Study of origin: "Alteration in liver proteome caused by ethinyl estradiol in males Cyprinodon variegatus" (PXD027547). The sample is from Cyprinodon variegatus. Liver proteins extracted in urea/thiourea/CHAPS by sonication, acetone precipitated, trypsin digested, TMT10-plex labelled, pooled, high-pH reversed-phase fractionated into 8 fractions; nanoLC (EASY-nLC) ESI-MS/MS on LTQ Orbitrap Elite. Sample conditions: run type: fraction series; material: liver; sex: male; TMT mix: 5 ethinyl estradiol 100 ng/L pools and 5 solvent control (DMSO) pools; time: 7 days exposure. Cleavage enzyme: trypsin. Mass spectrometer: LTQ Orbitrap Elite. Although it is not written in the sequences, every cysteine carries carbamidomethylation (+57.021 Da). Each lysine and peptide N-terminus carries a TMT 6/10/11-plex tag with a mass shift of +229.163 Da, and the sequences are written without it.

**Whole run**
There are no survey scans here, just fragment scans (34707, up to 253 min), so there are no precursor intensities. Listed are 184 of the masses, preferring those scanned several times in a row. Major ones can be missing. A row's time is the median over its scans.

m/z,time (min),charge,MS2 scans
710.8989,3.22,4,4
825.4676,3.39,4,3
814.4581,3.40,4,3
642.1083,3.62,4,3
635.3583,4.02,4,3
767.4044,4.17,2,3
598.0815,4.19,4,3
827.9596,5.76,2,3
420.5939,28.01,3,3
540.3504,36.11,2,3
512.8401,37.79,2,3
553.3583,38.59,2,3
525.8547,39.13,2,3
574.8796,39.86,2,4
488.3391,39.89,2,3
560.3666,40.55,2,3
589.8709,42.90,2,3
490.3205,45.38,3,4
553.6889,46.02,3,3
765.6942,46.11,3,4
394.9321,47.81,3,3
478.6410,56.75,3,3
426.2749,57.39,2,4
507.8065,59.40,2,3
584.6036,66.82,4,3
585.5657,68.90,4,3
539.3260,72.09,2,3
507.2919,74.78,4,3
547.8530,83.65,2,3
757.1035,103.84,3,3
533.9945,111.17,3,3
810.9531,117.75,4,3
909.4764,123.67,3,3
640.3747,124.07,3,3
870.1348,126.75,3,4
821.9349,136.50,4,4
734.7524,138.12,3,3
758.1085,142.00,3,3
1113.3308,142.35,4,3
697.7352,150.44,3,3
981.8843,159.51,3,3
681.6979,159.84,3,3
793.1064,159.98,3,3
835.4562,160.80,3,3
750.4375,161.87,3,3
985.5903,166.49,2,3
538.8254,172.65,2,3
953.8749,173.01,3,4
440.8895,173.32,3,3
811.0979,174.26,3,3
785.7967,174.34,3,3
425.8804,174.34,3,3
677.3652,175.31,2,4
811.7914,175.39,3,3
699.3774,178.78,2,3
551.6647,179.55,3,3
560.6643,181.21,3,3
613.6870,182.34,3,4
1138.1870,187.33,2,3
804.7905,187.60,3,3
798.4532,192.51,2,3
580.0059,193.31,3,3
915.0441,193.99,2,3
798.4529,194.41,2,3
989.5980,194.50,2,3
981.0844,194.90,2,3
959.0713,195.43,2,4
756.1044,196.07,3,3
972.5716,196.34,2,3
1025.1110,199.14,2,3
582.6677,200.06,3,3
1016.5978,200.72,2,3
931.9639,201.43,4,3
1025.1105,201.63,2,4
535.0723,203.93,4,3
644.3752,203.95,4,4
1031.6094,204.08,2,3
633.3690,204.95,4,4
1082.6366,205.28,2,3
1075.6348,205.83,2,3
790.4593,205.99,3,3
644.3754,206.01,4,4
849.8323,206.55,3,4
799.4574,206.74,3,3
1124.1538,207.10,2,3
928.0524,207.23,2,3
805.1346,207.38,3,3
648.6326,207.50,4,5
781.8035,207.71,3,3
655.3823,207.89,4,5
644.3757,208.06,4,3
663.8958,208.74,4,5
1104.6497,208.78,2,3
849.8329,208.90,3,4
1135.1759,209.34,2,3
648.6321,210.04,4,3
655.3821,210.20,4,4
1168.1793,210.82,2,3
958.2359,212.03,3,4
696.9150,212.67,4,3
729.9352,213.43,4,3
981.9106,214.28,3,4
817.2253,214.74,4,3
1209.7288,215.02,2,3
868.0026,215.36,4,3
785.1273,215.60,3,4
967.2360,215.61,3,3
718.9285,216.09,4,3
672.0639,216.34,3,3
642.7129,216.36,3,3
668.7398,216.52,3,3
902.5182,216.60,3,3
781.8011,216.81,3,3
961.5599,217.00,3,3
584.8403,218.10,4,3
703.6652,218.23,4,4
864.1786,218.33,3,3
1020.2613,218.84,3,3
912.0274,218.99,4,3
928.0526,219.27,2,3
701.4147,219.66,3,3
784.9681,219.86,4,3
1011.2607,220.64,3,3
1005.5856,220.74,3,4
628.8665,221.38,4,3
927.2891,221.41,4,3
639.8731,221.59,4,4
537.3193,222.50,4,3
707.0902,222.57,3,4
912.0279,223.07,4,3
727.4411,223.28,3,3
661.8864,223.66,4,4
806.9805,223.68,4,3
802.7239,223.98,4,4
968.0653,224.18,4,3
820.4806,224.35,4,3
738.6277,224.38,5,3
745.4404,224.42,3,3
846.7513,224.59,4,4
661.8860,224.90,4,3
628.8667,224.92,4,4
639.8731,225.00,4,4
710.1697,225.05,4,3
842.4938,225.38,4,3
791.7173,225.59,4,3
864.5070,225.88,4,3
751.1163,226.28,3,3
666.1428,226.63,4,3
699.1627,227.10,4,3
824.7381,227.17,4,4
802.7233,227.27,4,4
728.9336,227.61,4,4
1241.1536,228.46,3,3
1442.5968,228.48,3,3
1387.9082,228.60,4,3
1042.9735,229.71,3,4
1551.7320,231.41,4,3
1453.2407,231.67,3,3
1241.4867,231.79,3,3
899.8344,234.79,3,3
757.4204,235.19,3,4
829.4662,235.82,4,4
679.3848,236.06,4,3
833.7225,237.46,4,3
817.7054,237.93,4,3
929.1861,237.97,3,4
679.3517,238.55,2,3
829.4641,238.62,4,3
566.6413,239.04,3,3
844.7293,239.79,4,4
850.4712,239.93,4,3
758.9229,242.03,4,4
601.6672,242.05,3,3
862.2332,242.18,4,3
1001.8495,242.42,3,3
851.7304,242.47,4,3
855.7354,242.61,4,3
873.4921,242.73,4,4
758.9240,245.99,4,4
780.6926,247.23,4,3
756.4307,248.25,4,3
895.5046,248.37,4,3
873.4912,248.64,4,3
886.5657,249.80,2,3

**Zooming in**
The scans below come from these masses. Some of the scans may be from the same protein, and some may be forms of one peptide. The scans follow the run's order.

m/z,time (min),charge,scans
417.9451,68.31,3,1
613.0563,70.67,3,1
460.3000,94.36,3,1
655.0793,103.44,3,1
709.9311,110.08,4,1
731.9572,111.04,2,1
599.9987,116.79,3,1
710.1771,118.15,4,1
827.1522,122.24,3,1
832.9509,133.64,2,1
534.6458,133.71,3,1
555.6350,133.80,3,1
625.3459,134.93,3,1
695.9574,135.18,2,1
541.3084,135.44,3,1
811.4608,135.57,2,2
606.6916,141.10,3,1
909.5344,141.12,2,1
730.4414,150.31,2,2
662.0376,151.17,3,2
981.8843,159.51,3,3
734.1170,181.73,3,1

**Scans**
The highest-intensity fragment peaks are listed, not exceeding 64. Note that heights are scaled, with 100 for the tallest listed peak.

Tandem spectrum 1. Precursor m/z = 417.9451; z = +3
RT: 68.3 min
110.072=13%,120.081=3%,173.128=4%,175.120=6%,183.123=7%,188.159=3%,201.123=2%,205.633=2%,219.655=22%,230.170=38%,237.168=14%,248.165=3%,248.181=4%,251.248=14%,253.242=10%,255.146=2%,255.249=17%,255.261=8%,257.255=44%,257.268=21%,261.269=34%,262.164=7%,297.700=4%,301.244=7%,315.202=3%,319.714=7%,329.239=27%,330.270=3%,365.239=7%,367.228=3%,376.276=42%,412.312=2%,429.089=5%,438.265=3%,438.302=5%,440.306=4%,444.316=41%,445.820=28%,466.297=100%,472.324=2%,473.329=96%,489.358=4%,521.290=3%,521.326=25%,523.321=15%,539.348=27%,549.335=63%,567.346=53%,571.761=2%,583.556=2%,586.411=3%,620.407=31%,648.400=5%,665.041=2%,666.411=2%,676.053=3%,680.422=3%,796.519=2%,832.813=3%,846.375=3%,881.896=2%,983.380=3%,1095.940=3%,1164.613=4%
Call: VHTVIPK (highly likely, 85%)
Fragment ions: [(466.297, "b2"), (473.329, "y2"), (549.335, "b3-H2O"), (567.346, "b3"), (376.276, "y1"), (230.170, "cleaved tag"), (539.348, "a3"), (329.239, "b1"), (237.168, "y2++"), (110.072, "imm. H"), (301.244, "a1"), (438.302, "a2"), (648.400, "b4-H2O"), (173.128, "int TV-CO"), (586.411, "y3"), (201.123, "int TV"), (666.411, "b4")]

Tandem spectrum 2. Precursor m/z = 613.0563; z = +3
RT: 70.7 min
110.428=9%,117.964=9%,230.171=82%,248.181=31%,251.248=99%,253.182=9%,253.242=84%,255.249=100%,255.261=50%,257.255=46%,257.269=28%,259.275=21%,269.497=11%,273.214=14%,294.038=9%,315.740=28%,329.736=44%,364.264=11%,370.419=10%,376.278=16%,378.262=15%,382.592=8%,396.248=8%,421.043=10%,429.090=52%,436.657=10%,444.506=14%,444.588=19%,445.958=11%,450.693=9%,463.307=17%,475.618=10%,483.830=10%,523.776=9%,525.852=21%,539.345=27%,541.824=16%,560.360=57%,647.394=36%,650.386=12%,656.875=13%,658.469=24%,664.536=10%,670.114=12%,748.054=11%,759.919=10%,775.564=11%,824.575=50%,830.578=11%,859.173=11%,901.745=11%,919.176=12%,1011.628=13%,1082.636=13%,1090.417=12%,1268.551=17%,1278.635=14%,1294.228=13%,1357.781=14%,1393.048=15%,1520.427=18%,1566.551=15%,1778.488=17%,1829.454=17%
Call: AKPPPQISPSK (almost certain, 99%)
Fragment ions: [(230.171, "cleaved tag"), (560.360, "y3"), (329.736, "b2++"), (647.394, "y4"), (539.345, "b6++"), (658.469, "b2"), (463.307, "y2"), (541.824, "y8++"), (376.278, "y1"), (378.262, "b3++"), (273.214, "a1"), (1082.636, "y8")]

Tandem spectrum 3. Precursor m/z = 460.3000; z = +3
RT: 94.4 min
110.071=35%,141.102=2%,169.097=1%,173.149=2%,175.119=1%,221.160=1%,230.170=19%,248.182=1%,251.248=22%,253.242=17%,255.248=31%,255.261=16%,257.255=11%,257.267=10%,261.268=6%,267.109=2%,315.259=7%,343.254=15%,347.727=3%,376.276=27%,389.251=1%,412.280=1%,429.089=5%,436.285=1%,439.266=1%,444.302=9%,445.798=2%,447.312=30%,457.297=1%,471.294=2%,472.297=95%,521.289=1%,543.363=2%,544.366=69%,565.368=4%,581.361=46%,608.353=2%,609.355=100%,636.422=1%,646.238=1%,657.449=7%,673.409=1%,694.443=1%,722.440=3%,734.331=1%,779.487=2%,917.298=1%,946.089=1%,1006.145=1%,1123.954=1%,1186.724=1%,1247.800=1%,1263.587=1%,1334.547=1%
Call: IEHILPAK (almost certain, 99%)
Fragment ions: [(609.355, "b3"), (472.297, "b2"), (544.366, "y3"), (581.361, "a3"), (110.071, "imm. H"), (447.312, "y2"), (376.276, "y1"), (230.170, "cleaved tag"), (343.254, "b1"), (444.302, "a2"), (657.449, "y4"), (315.259, "a1"), (722.440, "b4"), (141.102, "int PA-CO"), (267.109, "int EH"), (694.443, "a4"), (169.097, "int PA")]

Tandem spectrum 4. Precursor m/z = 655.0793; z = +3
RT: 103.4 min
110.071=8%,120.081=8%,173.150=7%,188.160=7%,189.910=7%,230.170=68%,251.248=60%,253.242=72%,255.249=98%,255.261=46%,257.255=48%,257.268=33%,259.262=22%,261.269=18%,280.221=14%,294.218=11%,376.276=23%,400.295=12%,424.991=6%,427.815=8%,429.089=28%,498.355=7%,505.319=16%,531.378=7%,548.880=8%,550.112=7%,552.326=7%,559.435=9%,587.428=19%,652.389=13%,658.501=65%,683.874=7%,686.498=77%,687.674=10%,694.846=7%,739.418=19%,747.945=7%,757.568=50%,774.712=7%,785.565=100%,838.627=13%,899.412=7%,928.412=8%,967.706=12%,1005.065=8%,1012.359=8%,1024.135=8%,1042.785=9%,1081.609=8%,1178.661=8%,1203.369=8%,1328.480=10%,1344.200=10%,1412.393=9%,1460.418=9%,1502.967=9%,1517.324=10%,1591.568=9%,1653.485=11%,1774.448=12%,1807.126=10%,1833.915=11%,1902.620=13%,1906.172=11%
Call: KVVPLTQSFEK (almost certain, 99%)
Fragment ions: [(785.565, "b3"), (686.498, "b2"), (230.170, "cleaved tag"), (658.501, "a2"), (757.568, "a3"), (376.276, "y1"), (587.428, "b1"), (739.418, "y4"), (505.319, "y2"), (652.389, "y3"), (294.218, "b1++"), (559.435, "a1"), (548.880, "b6++"), (1081.609, "y7"), (1178.661, "y8"), (120.081, "imm. F"), (498.355, "b5++")]

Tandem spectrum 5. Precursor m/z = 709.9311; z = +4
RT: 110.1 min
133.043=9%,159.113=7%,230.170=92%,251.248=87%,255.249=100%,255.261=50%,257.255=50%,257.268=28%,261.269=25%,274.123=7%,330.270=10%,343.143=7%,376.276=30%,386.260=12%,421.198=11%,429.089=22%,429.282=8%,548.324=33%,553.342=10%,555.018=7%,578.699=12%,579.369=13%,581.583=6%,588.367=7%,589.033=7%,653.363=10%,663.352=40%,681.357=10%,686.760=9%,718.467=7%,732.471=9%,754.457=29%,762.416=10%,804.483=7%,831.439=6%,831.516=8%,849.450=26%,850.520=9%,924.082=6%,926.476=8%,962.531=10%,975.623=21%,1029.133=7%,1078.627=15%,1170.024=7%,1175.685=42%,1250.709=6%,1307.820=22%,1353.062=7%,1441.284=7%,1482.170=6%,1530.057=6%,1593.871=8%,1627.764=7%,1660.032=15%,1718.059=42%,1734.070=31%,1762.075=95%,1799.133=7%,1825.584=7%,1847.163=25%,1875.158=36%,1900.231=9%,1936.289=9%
Call: KVGNFTKPTTIISVDGDK (almost certain, 99%)
Fragment ions: [(1762.075, "b10"), (230.170, "cleaved tag"), (663.352, "y4"), (1875.158, "b11"), (548.324, "y3"), (376.276, "y1"), (849.450, "y6"), (1847.163, "a11"), (962.531, "y7"), (762.416, "y5"), (553.342, "b6++"), (429.282, "b4++"), (1029.133, "b13-H2O++"), (831.439, "y6-H2O")]

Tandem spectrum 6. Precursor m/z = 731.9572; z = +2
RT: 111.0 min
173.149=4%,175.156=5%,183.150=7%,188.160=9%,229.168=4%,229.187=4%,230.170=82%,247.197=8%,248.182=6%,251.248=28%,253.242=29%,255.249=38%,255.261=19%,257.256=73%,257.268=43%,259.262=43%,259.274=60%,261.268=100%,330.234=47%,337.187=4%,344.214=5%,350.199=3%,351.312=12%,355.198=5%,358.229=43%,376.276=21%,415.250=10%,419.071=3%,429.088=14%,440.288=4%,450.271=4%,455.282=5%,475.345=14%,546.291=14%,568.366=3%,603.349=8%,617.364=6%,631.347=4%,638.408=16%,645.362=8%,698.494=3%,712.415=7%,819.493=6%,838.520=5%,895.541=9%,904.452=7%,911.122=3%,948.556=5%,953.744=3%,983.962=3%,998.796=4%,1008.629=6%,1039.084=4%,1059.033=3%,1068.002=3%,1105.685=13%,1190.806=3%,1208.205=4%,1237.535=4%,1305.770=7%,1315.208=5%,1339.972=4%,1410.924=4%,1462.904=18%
Call: QPLGSLYVK (almost certain, 99%)
Fragment ions: [(230.170, "cleaved tag"), (330.234, "a1"), (358.229, "b1"), (376.276, "y1"), (1462.904, "p"), (638.408, "y3"), (475.345, "y2"), (1105.685, "y8"), (895.541, "y6"), (712.415, "b5"), (1008.629, "y7"), (838.520, "y5"), (455.282, "b2"), (568.366, "b3")]

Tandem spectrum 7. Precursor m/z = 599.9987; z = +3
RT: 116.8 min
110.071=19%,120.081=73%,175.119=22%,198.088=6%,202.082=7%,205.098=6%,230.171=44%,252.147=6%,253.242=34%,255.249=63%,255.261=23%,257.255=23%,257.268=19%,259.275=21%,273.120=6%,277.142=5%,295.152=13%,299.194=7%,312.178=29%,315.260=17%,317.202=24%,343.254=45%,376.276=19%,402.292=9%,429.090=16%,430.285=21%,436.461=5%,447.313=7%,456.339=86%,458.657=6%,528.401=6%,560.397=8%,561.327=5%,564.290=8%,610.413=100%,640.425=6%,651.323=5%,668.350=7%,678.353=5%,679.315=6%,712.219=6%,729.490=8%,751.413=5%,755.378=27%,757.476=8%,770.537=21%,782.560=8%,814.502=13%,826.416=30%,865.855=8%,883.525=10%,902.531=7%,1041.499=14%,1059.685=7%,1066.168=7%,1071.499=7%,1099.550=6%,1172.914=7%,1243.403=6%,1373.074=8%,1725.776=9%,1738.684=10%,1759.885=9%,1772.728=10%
Call: LLPGFGSAASNLEHR (almost certain, 99%)
Fragment ions: [(610.413, "b4"), (456.339, "b2"), (120.081, "imm. F"), (343.254, "b1"), (230.171, "cleaved tag"), (826.416, "y7"), (312.178, "y2"), (755.378, "y6"), (175.119, "y1"), (110.071, "imm. H"), (315.260, "a1"), (1041.499, "y10"), (814.502, "b6"), (295.152, "y2-NH3"), (883.525, "b7-H2O"), (757.476, "b5"), (729.490, "a5"), (202.082, "int SN"), (668.350, "y5"), (205.098, "int GF"), (273.120, "int ASN"), (651.323, "y5-NH3")]

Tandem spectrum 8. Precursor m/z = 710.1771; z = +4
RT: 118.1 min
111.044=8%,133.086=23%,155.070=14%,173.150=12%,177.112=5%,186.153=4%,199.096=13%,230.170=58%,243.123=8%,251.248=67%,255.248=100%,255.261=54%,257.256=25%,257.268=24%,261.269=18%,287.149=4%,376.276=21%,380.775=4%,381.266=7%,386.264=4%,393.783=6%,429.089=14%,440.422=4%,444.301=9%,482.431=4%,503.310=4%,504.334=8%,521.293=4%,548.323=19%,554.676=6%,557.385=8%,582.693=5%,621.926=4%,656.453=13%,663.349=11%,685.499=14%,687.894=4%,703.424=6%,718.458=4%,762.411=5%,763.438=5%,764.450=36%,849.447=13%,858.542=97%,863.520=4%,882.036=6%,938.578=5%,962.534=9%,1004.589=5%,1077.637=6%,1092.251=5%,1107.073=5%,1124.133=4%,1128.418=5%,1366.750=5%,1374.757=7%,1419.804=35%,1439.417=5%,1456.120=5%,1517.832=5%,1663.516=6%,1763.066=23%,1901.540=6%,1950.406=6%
Compared with scan 5, this peptide measures about 0.98 Da heavier. Recurring here: scan 5's y1, y3, y4, y5, y6 and y7. Moved by the same mass: that scan's b10 to 1763.066.
Call: KVGN(deam)FTKPTTIISVDGDK (highly likely, 95%)
Fragment ions: [(858.542, "b4"), (230.170, "cleaved tag"), (1763.066, "b10"), (376.276, "y1"), (548.323, "y3"), (849.447, "y6"), (663.349, "y4"), (962.534, "y7"), (1374.757, "y11"), (882.036, "b10++"), (554.676, "b9+++"), (762.411, "y5"), (938.578, "b11++"), (687.894, "y11++"), (503.310, "b5++")]

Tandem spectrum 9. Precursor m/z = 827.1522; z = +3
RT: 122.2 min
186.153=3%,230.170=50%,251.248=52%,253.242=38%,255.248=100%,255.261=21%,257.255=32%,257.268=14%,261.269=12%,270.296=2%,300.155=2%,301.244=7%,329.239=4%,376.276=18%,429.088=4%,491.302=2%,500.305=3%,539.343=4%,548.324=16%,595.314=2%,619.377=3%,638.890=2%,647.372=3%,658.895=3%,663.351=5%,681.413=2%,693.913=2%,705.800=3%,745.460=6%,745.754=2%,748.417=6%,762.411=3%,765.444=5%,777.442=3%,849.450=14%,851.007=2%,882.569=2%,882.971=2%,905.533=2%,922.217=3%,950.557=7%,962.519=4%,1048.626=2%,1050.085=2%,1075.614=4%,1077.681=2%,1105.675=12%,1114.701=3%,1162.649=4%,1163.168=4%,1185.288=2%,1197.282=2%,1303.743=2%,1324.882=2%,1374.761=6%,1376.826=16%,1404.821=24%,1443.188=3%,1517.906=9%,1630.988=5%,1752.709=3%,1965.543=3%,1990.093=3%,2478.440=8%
Compared with scan 5, the neutral mass is about 357.26 Da lighter. Recurring here: that scan's y1, y3, y4, y5 and y6. Shifted by that mass: that scan's b10 to 1404.821 (b9 here), b11 to 1517.906 (b10 here).
Call: VGNFTKPTTIISVDGDK (almost certain, 99%)
Fragment ions: [(230.170, "cleaved tag"), (1404.821, "b9"), (376.276, "y1"), (548.324, "y3"), (1376.826, "a9"), (849.450, "y6"), (1105.675, "b6"), (1517.906, "b10"), (301.244, "a1"), (1374.761, "y11"), (748.417, "b5"), (663.351, "y4"), (1630.988, "b11"), (1075.614, "y8"), (329.239, "b1"), (500.305, "b3"), (762.411, "y5"), (647.372, "b4"), (619.377, "a4"), (1077.681, "a6"), (851.007, "b12-NH3++"), (491.302, "y2"), (693.913, "b9-H2O++"), (300.155, "int PTT")]

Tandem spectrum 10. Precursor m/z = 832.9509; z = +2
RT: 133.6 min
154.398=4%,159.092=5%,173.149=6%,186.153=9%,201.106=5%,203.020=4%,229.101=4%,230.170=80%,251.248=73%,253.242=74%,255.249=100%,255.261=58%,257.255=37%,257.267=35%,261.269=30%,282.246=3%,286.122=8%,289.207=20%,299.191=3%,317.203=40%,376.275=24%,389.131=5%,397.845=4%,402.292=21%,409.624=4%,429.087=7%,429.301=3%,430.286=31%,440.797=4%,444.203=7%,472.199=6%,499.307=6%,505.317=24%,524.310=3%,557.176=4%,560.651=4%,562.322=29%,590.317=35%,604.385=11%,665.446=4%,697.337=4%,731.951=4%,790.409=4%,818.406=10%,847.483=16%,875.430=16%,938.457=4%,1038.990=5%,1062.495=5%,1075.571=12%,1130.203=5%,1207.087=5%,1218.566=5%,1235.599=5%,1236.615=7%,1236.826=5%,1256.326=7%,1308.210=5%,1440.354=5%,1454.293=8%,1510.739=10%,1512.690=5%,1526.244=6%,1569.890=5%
Call: SLCPMGWVEK (almost certain, 99%)
Fragment ions: [(230.170, "cleaved tag"), (317.203, "b1"), (590.317, "b3"), (430.286, "b2"), (562.322, "a3"), (505.317, "y2"), (376.275, "y1"), (402.292, "a2"), (289.207, "a1"), (847.483, "y5"), (875.430, "b6"), (1075.571, "y7"), (604.385, "y3"), (818.406, "b5"), (286.122, "int PMG"), (472.199, "int PMGW"), (1235.599, "y8"), (389.131, "int CPM"), (159.092, "imm. W"), (1218.566, "y8-NH3"), (790.409, "a5")]

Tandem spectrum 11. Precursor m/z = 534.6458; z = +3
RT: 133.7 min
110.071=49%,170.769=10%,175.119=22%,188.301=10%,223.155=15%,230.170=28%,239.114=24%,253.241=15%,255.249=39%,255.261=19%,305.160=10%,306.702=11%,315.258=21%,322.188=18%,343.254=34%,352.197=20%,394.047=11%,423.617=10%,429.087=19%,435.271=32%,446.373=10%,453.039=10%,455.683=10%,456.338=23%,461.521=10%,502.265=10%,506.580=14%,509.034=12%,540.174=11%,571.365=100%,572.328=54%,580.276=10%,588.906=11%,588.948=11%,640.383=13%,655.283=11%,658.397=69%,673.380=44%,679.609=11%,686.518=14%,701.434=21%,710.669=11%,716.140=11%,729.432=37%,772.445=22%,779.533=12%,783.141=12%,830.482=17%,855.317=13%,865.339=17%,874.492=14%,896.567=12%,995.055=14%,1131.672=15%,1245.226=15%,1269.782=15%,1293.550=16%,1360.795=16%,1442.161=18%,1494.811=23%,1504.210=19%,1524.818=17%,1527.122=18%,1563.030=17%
Call: LLDSATVTHLFR (almost certain, 99%)
Fragment ions: [(571.365, "b3"), (658.397, "b4"), (572.328, "y4"), (110.071, "imm. H"), (673.380, "y5"), (729.432, "b5"), (343.254, "b1"), (435.271, "y3"), (230.170, "cleaved tag"), (239.114, "int TH"), (456.338, "b2"), (772.445, "y6"), (175.119, "y1"), (315.258, "a1"), (701.434, "a5"), (352.197, "int THL"), (322.188, "y2"), (830.482, "b6"), (640.383, "b4-H2O"), (305.160, "y2-NH3")]

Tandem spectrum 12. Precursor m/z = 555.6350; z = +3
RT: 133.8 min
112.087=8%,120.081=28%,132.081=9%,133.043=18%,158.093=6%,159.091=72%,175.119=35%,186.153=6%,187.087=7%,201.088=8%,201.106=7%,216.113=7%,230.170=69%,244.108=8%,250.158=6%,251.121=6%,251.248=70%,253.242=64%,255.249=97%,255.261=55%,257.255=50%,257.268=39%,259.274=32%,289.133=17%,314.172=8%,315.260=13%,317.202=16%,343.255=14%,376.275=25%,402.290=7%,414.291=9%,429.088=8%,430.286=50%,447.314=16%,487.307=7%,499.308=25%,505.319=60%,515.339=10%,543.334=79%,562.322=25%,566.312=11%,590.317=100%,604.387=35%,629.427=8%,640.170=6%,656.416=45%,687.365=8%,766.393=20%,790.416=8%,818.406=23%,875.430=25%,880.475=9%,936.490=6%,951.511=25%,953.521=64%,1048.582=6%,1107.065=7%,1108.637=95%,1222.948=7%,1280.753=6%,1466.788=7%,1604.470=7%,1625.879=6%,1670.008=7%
The same neutral mass as scan 10, in a different charge state and at about the same time. Shared peaks include that scan's b1, b2, b3, b5, b6, y1, y2 and y3.
Call: SLCPMGWVEK (almost certain, 99%)
Fragment ions: [(590.317, "b3"), (159.091, "imm. W"), (230.170, "cleaved tag"), (505.319, "y2"), (430.286, "b2"), (604.387, "y3"), (875.430, "b6"), (562.322, "a3"), (376.275, "y1"), (818.406, "b5"), (133.043, "imm. C(cam)"), (317.202, "b1"), (790.416, "a5"), (687.365, "b4"), (487.307, "y2-H2O"), (402.290, "a2")]

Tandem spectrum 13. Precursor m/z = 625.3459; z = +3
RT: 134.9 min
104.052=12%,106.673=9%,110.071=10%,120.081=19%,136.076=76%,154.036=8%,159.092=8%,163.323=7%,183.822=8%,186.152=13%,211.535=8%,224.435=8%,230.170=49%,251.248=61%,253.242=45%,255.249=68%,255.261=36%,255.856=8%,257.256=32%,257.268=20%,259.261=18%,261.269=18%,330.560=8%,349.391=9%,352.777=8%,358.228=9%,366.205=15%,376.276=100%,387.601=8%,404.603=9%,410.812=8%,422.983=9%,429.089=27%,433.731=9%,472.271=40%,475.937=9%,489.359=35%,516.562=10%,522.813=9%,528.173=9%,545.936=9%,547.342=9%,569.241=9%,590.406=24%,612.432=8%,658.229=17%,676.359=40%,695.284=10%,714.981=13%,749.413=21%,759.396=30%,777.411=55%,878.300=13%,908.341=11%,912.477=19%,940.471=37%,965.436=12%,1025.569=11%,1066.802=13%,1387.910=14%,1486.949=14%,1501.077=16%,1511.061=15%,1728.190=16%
Call: QNFGTYVMNTIK (almost certain, 98%)
Fragment ions: [(376.276, "y1"), (136.076, "imm. Y"), (777.411, "b5"), (230.170, "cleaved tag"), (676.359, "b4"), (472.271, "b2"), (940.471, "b6"), (489.359, "y2"), (759.396, "b5-H2O"), (590.406, "y3"), (749.413, "a5"), (912.477, "a6"), (120.081, "imm. F"), (104.052, "imm. M"), (358.228, "b1")]

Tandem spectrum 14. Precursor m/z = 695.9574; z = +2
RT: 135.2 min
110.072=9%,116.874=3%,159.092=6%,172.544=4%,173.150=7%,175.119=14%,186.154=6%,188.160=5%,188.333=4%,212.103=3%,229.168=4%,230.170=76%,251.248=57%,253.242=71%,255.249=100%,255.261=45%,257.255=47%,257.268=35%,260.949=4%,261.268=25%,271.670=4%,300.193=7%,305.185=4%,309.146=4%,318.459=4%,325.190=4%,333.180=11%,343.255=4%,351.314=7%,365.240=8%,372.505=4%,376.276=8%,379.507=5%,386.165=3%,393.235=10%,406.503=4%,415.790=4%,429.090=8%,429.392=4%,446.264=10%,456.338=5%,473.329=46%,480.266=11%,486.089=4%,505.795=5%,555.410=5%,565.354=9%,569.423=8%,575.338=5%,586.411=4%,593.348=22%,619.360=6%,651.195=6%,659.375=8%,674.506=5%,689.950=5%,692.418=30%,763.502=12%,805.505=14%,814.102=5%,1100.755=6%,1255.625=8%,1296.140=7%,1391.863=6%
Call: YSLVIIPK (almost certain, 99%)
Fragment ions: [(230.170, "cleaved tag"), (473.329, "y2"), (692.418, "b4"), (593.348, "b3"), (805.505, "b5"), (480.266, "b2"), (393.235, "b1"), (565.354, "a3"), (365.240, "a1"), (376.276, "y1"), (575.338, "b3-H2O"), (586.411, "y3")]

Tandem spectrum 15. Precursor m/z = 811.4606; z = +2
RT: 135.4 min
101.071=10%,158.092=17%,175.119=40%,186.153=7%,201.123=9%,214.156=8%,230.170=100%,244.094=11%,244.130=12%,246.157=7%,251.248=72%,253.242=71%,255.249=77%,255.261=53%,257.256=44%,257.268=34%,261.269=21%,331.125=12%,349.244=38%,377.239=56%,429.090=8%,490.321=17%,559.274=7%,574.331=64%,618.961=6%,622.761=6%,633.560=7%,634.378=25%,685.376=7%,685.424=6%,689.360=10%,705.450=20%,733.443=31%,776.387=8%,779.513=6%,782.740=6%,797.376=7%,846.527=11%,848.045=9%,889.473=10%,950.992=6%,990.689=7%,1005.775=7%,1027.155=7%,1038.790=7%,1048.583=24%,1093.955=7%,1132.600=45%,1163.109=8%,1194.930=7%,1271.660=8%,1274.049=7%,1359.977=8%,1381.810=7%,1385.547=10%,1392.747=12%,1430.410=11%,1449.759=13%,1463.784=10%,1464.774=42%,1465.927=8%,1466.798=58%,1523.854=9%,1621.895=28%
Call: FISGVLSDQISAR (almost certain, 99%)
Fragment ions: [(230.170, "cleaved tag"), (574.331, "y5"), (377.239, "b1"), (1132.600, "y11"), (175.119, "y1"), (349.244, "a1"), (733.443, "b5"), (634.378, "b4"), (1048.583, "b8"), (705.450, "a5"), (158.092, "y1-NH3"), (490.321, "b2"), (244.130, "int SGV"), (331.125, "int SDQ"), (846.527, "b6"), (101.071, "imm. Q"), (889.473, "y8"), (689.360, "y6"), (776.387, "y7"), (246.157, "y2")]

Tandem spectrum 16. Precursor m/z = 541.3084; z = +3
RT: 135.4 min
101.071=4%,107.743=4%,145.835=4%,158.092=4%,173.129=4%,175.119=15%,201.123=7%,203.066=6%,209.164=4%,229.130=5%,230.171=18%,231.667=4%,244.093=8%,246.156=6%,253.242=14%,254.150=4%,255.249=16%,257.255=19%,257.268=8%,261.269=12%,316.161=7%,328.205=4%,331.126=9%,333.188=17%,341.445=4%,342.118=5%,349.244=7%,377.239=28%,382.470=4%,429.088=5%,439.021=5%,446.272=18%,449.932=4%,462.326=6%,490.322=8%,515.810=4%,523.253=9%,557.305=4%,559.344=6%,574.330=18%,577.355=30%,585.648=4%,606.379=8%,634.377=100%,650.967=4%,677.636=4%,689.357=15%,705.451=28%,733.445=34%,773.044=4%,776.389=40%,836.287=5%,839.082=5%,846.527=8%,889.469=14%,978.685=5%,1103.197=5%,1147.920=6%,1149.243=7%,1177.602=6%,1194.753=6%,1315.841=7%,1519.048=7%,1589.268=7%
Same neutral mass as scan 15, in a different charge state and at about the same time. Recurring here: that scan's b5, b6, y1, y2, y5, y6, y7 and y8.
Call: FISGVLSDQISAR (almost certain, 99%)
Fragment ions: [(634.377, "b4"), (776.389, "y7"), (733.445, "b5"), (577.355, "b3"), (377.239, "b1"), (705.451, "a5"), (230.171, "cleaved tag"), (574.330, "y5"), (446.272, "y4"), (333.188, "y3"), (175.119, "y1"), (689.357, "y6"), (889.469, "y8"), (331.126, "int SDQ"), (244.093, "int DQ"), (606.379, "a4"), (490.322, "b2"), (846.527, "b6"), (201.123, "int IS"), (349.244, "a1"), (316.161, "y3-NH3"), (203.066, "int SD"), (559.344, "b3-H2O"), (246.156, "y2"), (462.326, "a2"), (229.130, "y2-NH3"), (101.071, "imm. Q"), (158.092, "y1-NH3"), (173.129, "int IS-CO"), (557.305, "y5-NH3")]

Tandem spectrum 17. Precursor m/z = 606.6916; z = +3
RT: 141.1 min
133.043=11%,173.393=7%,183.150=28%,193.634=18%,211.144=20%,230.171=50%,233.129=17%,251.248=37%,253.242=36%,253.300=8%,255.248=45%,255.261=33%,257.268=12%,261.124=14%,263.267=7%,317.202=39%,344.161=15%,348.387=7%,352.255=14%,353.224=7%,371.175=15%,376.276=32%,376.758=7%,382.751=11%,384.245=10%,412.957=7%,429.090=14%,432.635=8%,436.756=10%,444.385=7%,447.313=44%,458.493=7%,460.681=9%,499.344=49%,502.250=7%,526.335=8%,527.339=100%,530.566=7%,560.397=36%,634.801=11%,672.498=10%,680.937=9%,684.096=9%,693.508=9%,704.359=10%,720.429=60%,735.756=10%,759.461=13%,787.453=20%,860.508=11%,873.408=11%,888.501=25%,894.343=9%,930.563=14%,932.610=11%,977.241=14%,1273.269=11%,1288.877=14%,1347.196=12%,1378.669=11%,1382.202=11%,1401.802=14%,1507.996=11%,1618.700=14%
Call: SPIPYTPLCLAK (almost certain, 99%)
Fragment ions: [(527.339, "b3"), (720.429, "y4"), (230.171, "cleaved tag"), (499.344, "a3"), (447.313, "y2"), (317.202, "b1"), (560.397, "y3"), (376.276, "y1"), (888.501, "b6"), (787.453, "b5"), (371.175, "int PLC"), (930.563, "y6"), (759.461, "a5"), (860.508, "a6"), (133.043, "imm. C(cam)")]

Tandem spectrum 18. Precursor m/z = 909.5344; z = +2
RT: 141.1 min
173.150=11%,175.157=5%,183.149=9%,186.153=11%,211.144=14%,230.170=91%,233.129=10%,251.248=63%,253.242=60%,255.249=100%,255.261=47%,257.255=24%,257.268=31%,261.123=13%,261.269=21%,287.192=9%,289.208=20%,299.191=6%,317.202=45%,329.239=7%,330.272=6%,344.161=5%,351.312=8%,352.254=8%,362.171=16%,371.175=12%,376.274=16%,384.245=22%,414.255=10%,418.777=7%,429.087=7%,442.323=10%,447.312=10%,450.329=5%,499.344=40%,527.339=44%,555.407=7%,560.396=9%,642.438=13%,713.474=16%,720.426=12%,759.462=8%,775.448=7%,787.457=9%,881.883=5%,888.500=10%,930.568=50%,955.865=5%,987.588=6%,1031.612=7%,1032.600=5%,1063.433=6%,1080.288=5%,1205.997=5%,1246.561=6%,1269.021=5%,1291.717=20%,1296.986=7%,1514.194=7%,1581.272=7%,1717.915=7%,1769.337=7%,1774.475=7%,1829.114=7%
Same neutral mass as scan 17, in a different charge state and at about the same time. Shared peaks include that scan's b3, b5, b6, y1, y2, y3, y4 and y6.
Call: SPIPYTPLCLAK (almost certain, 99%)
Fragment ions: [(230.170, "cleaved tag"), (930.568, "y6"), (317.202, "b1"), (527.339, "b3"), (499.344, "a3"), (289.208, "a1"), (1291.717, "y9"), (376.274, "y1"), (362.171, "int PYT"), (371.175, "int PLC"), (720.426, "y4"), (414.255, "b2"), (888.500, "b6"), (447.312, "y2"), (560.396, "y3"), (787.457, "b5"), (759.462, "a5"), (1031.612, "y7"), (344.161, "int PYT-H2O")]

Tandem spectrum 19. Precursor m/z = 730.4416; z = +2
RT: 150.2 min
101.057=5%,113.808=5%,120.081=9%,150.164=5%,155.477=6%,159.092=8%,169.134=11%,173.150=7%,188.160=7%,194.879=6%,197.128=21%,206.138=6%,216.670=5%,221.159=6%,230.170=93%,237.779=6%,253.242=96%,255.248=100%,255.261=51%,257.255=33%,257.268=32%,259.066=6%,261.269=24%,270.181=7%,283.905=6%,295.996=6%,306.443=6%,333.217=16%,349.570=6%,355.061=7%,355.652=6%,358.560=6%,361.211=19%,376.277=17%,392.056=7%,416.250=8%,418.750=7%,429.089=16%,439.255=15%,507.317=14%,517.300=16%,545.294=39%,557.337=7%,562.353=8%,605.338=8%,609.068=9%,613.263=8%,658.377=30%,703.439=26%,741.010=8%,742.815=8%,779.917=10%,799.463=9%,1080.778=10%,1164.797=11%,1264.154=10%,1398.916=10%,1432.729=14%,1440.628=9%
Call: WELVPVMK (more likely than not, 75%)
Fragment ions: [(230.170, "cleaved tag"), (545.294, "b2"), (658.377, "b3"), (703.439, "y4"), (376.277, "y1"), (517.300, "a2"), (507.317, "y2"), (159.092, "imm. W"), (416.250, "b1")]

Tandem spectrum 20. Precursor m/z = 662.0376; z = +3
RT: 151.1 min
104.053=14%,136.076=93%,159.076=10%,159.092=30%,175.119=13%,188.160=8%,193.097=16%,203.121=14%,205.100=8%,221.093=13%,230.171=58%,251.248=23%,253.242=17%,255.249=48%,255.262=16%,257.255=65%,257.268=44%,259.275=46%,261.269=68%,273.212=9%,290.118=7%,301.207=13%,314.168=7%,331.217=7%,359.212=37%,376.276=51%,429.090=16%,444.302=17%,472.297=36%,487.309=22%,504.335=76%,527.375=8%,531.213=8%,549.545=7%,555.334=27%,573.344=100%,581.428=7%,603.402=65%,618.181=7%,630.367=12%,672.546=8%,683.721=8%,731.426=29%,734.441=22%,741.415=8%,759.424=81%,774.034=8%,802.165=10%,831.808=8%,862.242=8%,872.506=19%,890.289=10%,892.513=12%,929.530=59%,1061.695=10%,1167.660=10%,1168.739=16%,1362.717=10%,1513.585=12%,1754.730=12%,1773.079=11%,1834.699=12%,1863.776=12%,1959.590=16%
Call: EITWLGYGTMVQK (almost certain, 99%)
Fragment ions: [(573.344, "b3"), (136.076, "imm. Y"), (759.424, "b4"), (504.335, "y2"), (603.402, "y3"), (929.530, "b6"), (230.171, "cleaved tag"), (376.276, "y1"), (359.212, "b1"), (472.297, "b2"), (159.092, "imm. W"), (731.426, "a4"), (555.334, "b3-H2O"), (487.309, "y2-NH3"), (734.441, "y4"), (872.506, "b5"), (444.302, "a2"), (193.097, "int GY-CO"), (104.053, "imm. M"), (221.093, "int GY"), (892.513, "y6"), (159.076, "int GT"), (741.415, "b4-H2O"), (331.217, "a1"), (290.118, "int GTM")]

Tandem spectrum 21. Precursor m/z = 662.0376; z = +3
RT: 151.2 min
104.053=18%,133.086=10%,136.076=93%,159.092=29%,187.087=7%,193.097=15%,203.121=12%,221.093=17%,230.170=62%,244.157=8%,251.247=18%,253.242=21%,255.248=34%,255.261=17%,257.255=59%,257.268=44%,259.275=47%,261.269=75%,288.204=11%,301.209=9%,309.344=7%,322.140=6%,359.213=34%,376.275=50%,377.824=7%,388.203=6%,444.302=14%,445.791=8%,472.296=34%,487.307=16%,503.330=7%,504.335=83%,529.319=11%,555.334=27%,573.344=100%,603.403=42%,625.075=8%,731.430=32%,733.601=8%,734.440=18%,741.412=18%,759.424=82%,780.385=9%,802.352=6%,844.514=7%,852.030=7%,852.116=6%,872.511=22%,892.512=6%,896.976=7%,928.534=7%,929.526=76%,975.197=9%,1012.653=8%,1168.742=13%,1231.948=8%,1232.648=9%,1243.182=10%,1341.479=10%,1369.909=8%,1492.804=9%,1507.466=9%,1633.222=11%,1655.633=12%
Same precursor as scan 20 and at about the same time. The peaks in common include scan 20's b4, b5, b6, y1, y2, y3, y4 and y6.
Call: EITWLGYGTMVQK (almost certain, 99%)
Fragment ions: [(573.344, "b3"), (136.076, "imm. Y"), (504.335, "y2"), (759.424, "b4"), (929.526, "b6"), (230.170, "cleaved tag"), (376.275, "y1"), (603.403, "y3"), (359.213, "b1"), (472.296, "b2"), (731.430, "a4"), (159.092, "imm. W"), (555.334, "b3-H2O"), (872.511, "b5"), (741.412, "b4-H2O"), (104.053, "imm. M"), (734.440, "y4"), (221.093, "int GY"), (487.307, "y2-NH3"), (193.097, "int GY-CO"), (444.302, "a2"), (1232.648, "b9-H2O"), (244.157, "y2-NH3++"), (844.514, "a5"), (892.512, "y6"), (322.140, "int YGT")]

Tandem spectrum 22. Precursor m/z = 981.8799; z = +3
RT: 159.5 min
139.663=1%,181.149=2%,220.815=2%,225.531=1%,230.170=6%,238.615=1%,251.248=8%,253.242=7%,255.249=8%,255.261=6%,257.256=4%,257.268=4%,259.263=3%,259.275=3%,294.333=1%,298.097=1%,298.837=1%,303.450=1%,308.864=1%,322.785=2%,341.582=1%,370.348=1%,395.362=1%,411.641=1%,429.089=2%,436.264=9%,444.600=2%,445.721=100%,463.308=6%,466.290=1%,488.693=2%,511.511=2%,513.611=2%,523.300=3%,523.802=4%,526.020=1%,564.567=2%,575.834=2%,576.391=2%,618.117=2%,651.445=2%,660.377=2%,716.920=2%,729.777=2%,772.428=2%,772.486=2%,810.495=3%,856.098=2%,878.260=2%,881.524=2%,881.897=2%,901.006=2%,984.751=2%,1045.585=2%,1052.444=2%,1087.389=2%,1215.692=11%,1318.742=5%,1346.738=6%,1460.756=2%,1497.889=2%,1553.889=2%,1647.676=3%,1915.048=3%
Call: LDKDDLGMITSSQSLAYAISK (highly likely, 90%)
Fragment ions: [(1215.692, "b7"), (230.170, "cleaved tag"), (463.308, "y2"), (1346.738, "b8"), (1318.742, "a8"), (810.495, "y5"), (523.300, "b5++"), (881.524, "y6"), (1045.585, "b5"), (576.391, "y3"), (772.428, "b10-NH3++")]

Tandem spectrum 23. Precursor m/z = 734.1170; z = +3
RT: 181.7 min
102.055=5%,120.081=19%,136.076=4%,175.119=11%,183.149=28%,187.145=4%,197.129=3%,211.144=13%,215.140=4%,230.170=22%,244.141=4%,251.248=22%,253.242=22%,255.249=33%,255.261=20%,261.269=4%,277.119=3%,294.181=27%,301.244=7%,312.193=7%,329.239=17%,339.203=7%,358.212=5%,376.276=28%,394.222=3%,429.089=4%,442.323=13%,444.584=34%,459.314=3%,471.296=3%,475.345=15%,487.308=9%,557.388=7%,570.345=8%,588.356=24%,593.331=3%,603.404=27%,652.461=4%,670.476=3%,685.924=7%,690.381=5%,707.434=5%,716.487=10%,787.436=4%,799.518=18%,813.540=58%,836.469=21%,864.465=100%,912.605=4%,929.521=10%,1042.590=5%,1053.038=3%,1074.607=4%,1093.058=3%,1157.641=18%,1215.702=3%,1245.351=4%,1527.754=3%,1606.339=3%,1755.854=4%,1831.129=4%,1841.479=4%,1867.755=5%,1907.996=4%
Call: GSLTFEPLTLVPIQVK (almost certain, 99%)
Fragment ions: [(864.465, "b6"), (813.540, "y5"), (376.276, "y1"), (183.149, "int PL-CO"), (603.404, "y3"), (294.181, "int PLT-H2O"), (588.356, "b4"), (230.170, "cleaved tag"), (836.469, "a6"), (120.081, "imm. F"), (1157.641, "b9-H2O"), (475.345, "y2"), (211.144, "int PL"), (716.487, "y4"), (487.308, "b3"), (570.345, "b4-H2O"), (339.203, "int PIQ"), (312.193, "int PLT"), (102.055, "imm. E"), (1074.607, "b8"), (912.605, "y6"), (215.140, "int LT"), (187.145, "int LT-CO"), (197.129, "int VP"), (459.314, "a3"), (277.119, "int FE")]
Probable second peptide in the scan: LTILEIGCGTGTNFEFYPPGCK (4+, m/z 733.88): b3 557.388, y3 593.331, y4 690.381, y5 787.436, b5 799.518

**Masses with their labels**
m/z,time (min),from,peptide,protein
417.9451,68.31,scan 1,VHTVIPK,Vitellogenin 5 (A0A3Q2GA16)
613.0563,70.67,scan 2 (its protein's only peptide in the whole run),AKPPPQISPSK,BCAS3 microtubule associated cell migration factor (A0A3Q2DCQ8) (rests on one peptide)
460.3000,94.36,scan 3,IEHILPAK,Mitochondrial pyruvate carrier (A0A3Q2E8Q8)
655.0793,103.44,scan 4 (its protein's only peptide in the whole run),KVVPLTQSFEK,Zgc:85932 (A0A3Q2EF94) (rests on one peptide)
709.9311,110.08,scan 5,KVGNFTKPTTIISVDGDK,Cellular retinoic acid-binding protein 1 (A0A3Q2CK43)
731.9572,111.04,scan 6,QPLGSLYVK,Vitellogenin 5 (A0A3Q2GA16)
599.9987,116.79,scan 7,LLPGFGSAASNLEHR,Vitellogenin 5 (A0A3Q2GA16)
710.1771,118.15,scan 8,KVGN(deam)FTKPTTIISVDGDK,Cellular retinoic acid-binding protein 1 (A0A3Q2CK43)
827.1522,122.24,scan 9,VGNFTKPTTIISVDGDK,Cellular retinoic acid-binding protein 1 (A0A3Q2CK43)
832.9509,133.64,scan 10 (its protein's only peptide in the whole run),SLCPMGWVEK,Cytochrome c oxidase subunit (A0A3Q2DLF7) (rests on one peptide)
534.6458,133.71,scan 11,LLDSATVTHLFR,a variant or close relative of Proteasome subunit alpha type (A0A3Q2CV74)
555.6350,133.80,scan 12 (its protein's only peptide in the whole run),SLCPMGWVEK,Cytochrome c oxidase subunit (A0A3Q2DLF7) (rests on one peptide)
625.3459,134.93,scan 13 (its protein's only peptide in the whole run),QNFGTYVMNTIK,UDP-glucuronosyltransferase (A0A3Q2CUY6) (rests on one peptide)
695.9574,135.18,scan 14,YSLVIIPK,Mitochondrial pyruvate carrier (A0A3Q2E8Q8)
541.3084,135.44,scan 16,FISGVLSDQISAR,Solute carrier family 37 member 4a (A0A3Q2CRZ8)
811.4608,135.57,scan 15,FISGVLSDQISAR,Solute carrier family 37 member 4a (A0A3Q2CRZ8)
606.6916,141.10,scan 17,SPIPYTPLCLAK,Xaa-Pro aminopeptidase 1 (A0A3Q2EIP7)
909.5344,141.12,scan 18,SPIPYTPLCLAK,Xaa-Pro aminopeptidase 1 (A0A3Q2EIP7)
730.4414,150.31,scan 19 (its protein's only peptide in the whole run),WELVPVMK (uncertain),"Thymidylate kinase (A0A3Q2EDE2), if the peptide is right (rests on one peptide)"
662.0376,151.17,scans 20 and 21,EITWLGYGTMVQK,Vitellogenin 5 (A0A3Q2GA16)
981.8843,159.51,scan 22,LDKDDLGMITSSQSLAYAISK,Solute carrier family 37 member 4a (A0A3Q2CRZ8)
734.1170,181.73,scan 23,GSLTFEPLTLVPIQVK,Xaa-Pro aminopeptidase 1 (A0A3Q2EIP7)

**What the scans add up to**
- Scans 1, 6, 7, 20 and 21: 4 peptides of Vitellogenin 5 (A0A3Q2GA16). These scans cover residues 427-439, 493-507, 718-726 and 867-873 of its 1625 residues.
- Scans 3 and 14: 2 peptides of Mitochondrial pyruvate carrier (A0A3Q2E8Q8). These scans cover residues 15-22 and 80-87 of its 126 residues.
- Scans 5, 8 and 9: 2 peptides of Cellular retinoic acid-binding protein 1 (A0A3Q2CK43). These scans cover residues 77-94 of its 178 residues.
- Scans 15, 16 and 22: 2 peptides of Solute carrier family 37 member 4a (A0A3Q2CRZ8). These scans cover residues 44-77 of its 429 residues.
- Scans 17, 18 and 23: 2 peptides of Xaa-Pro aminopeptidase 1 (A0A3Q2EIP7). These scans cover residues 317-328 and 564-579 of its 629 residues.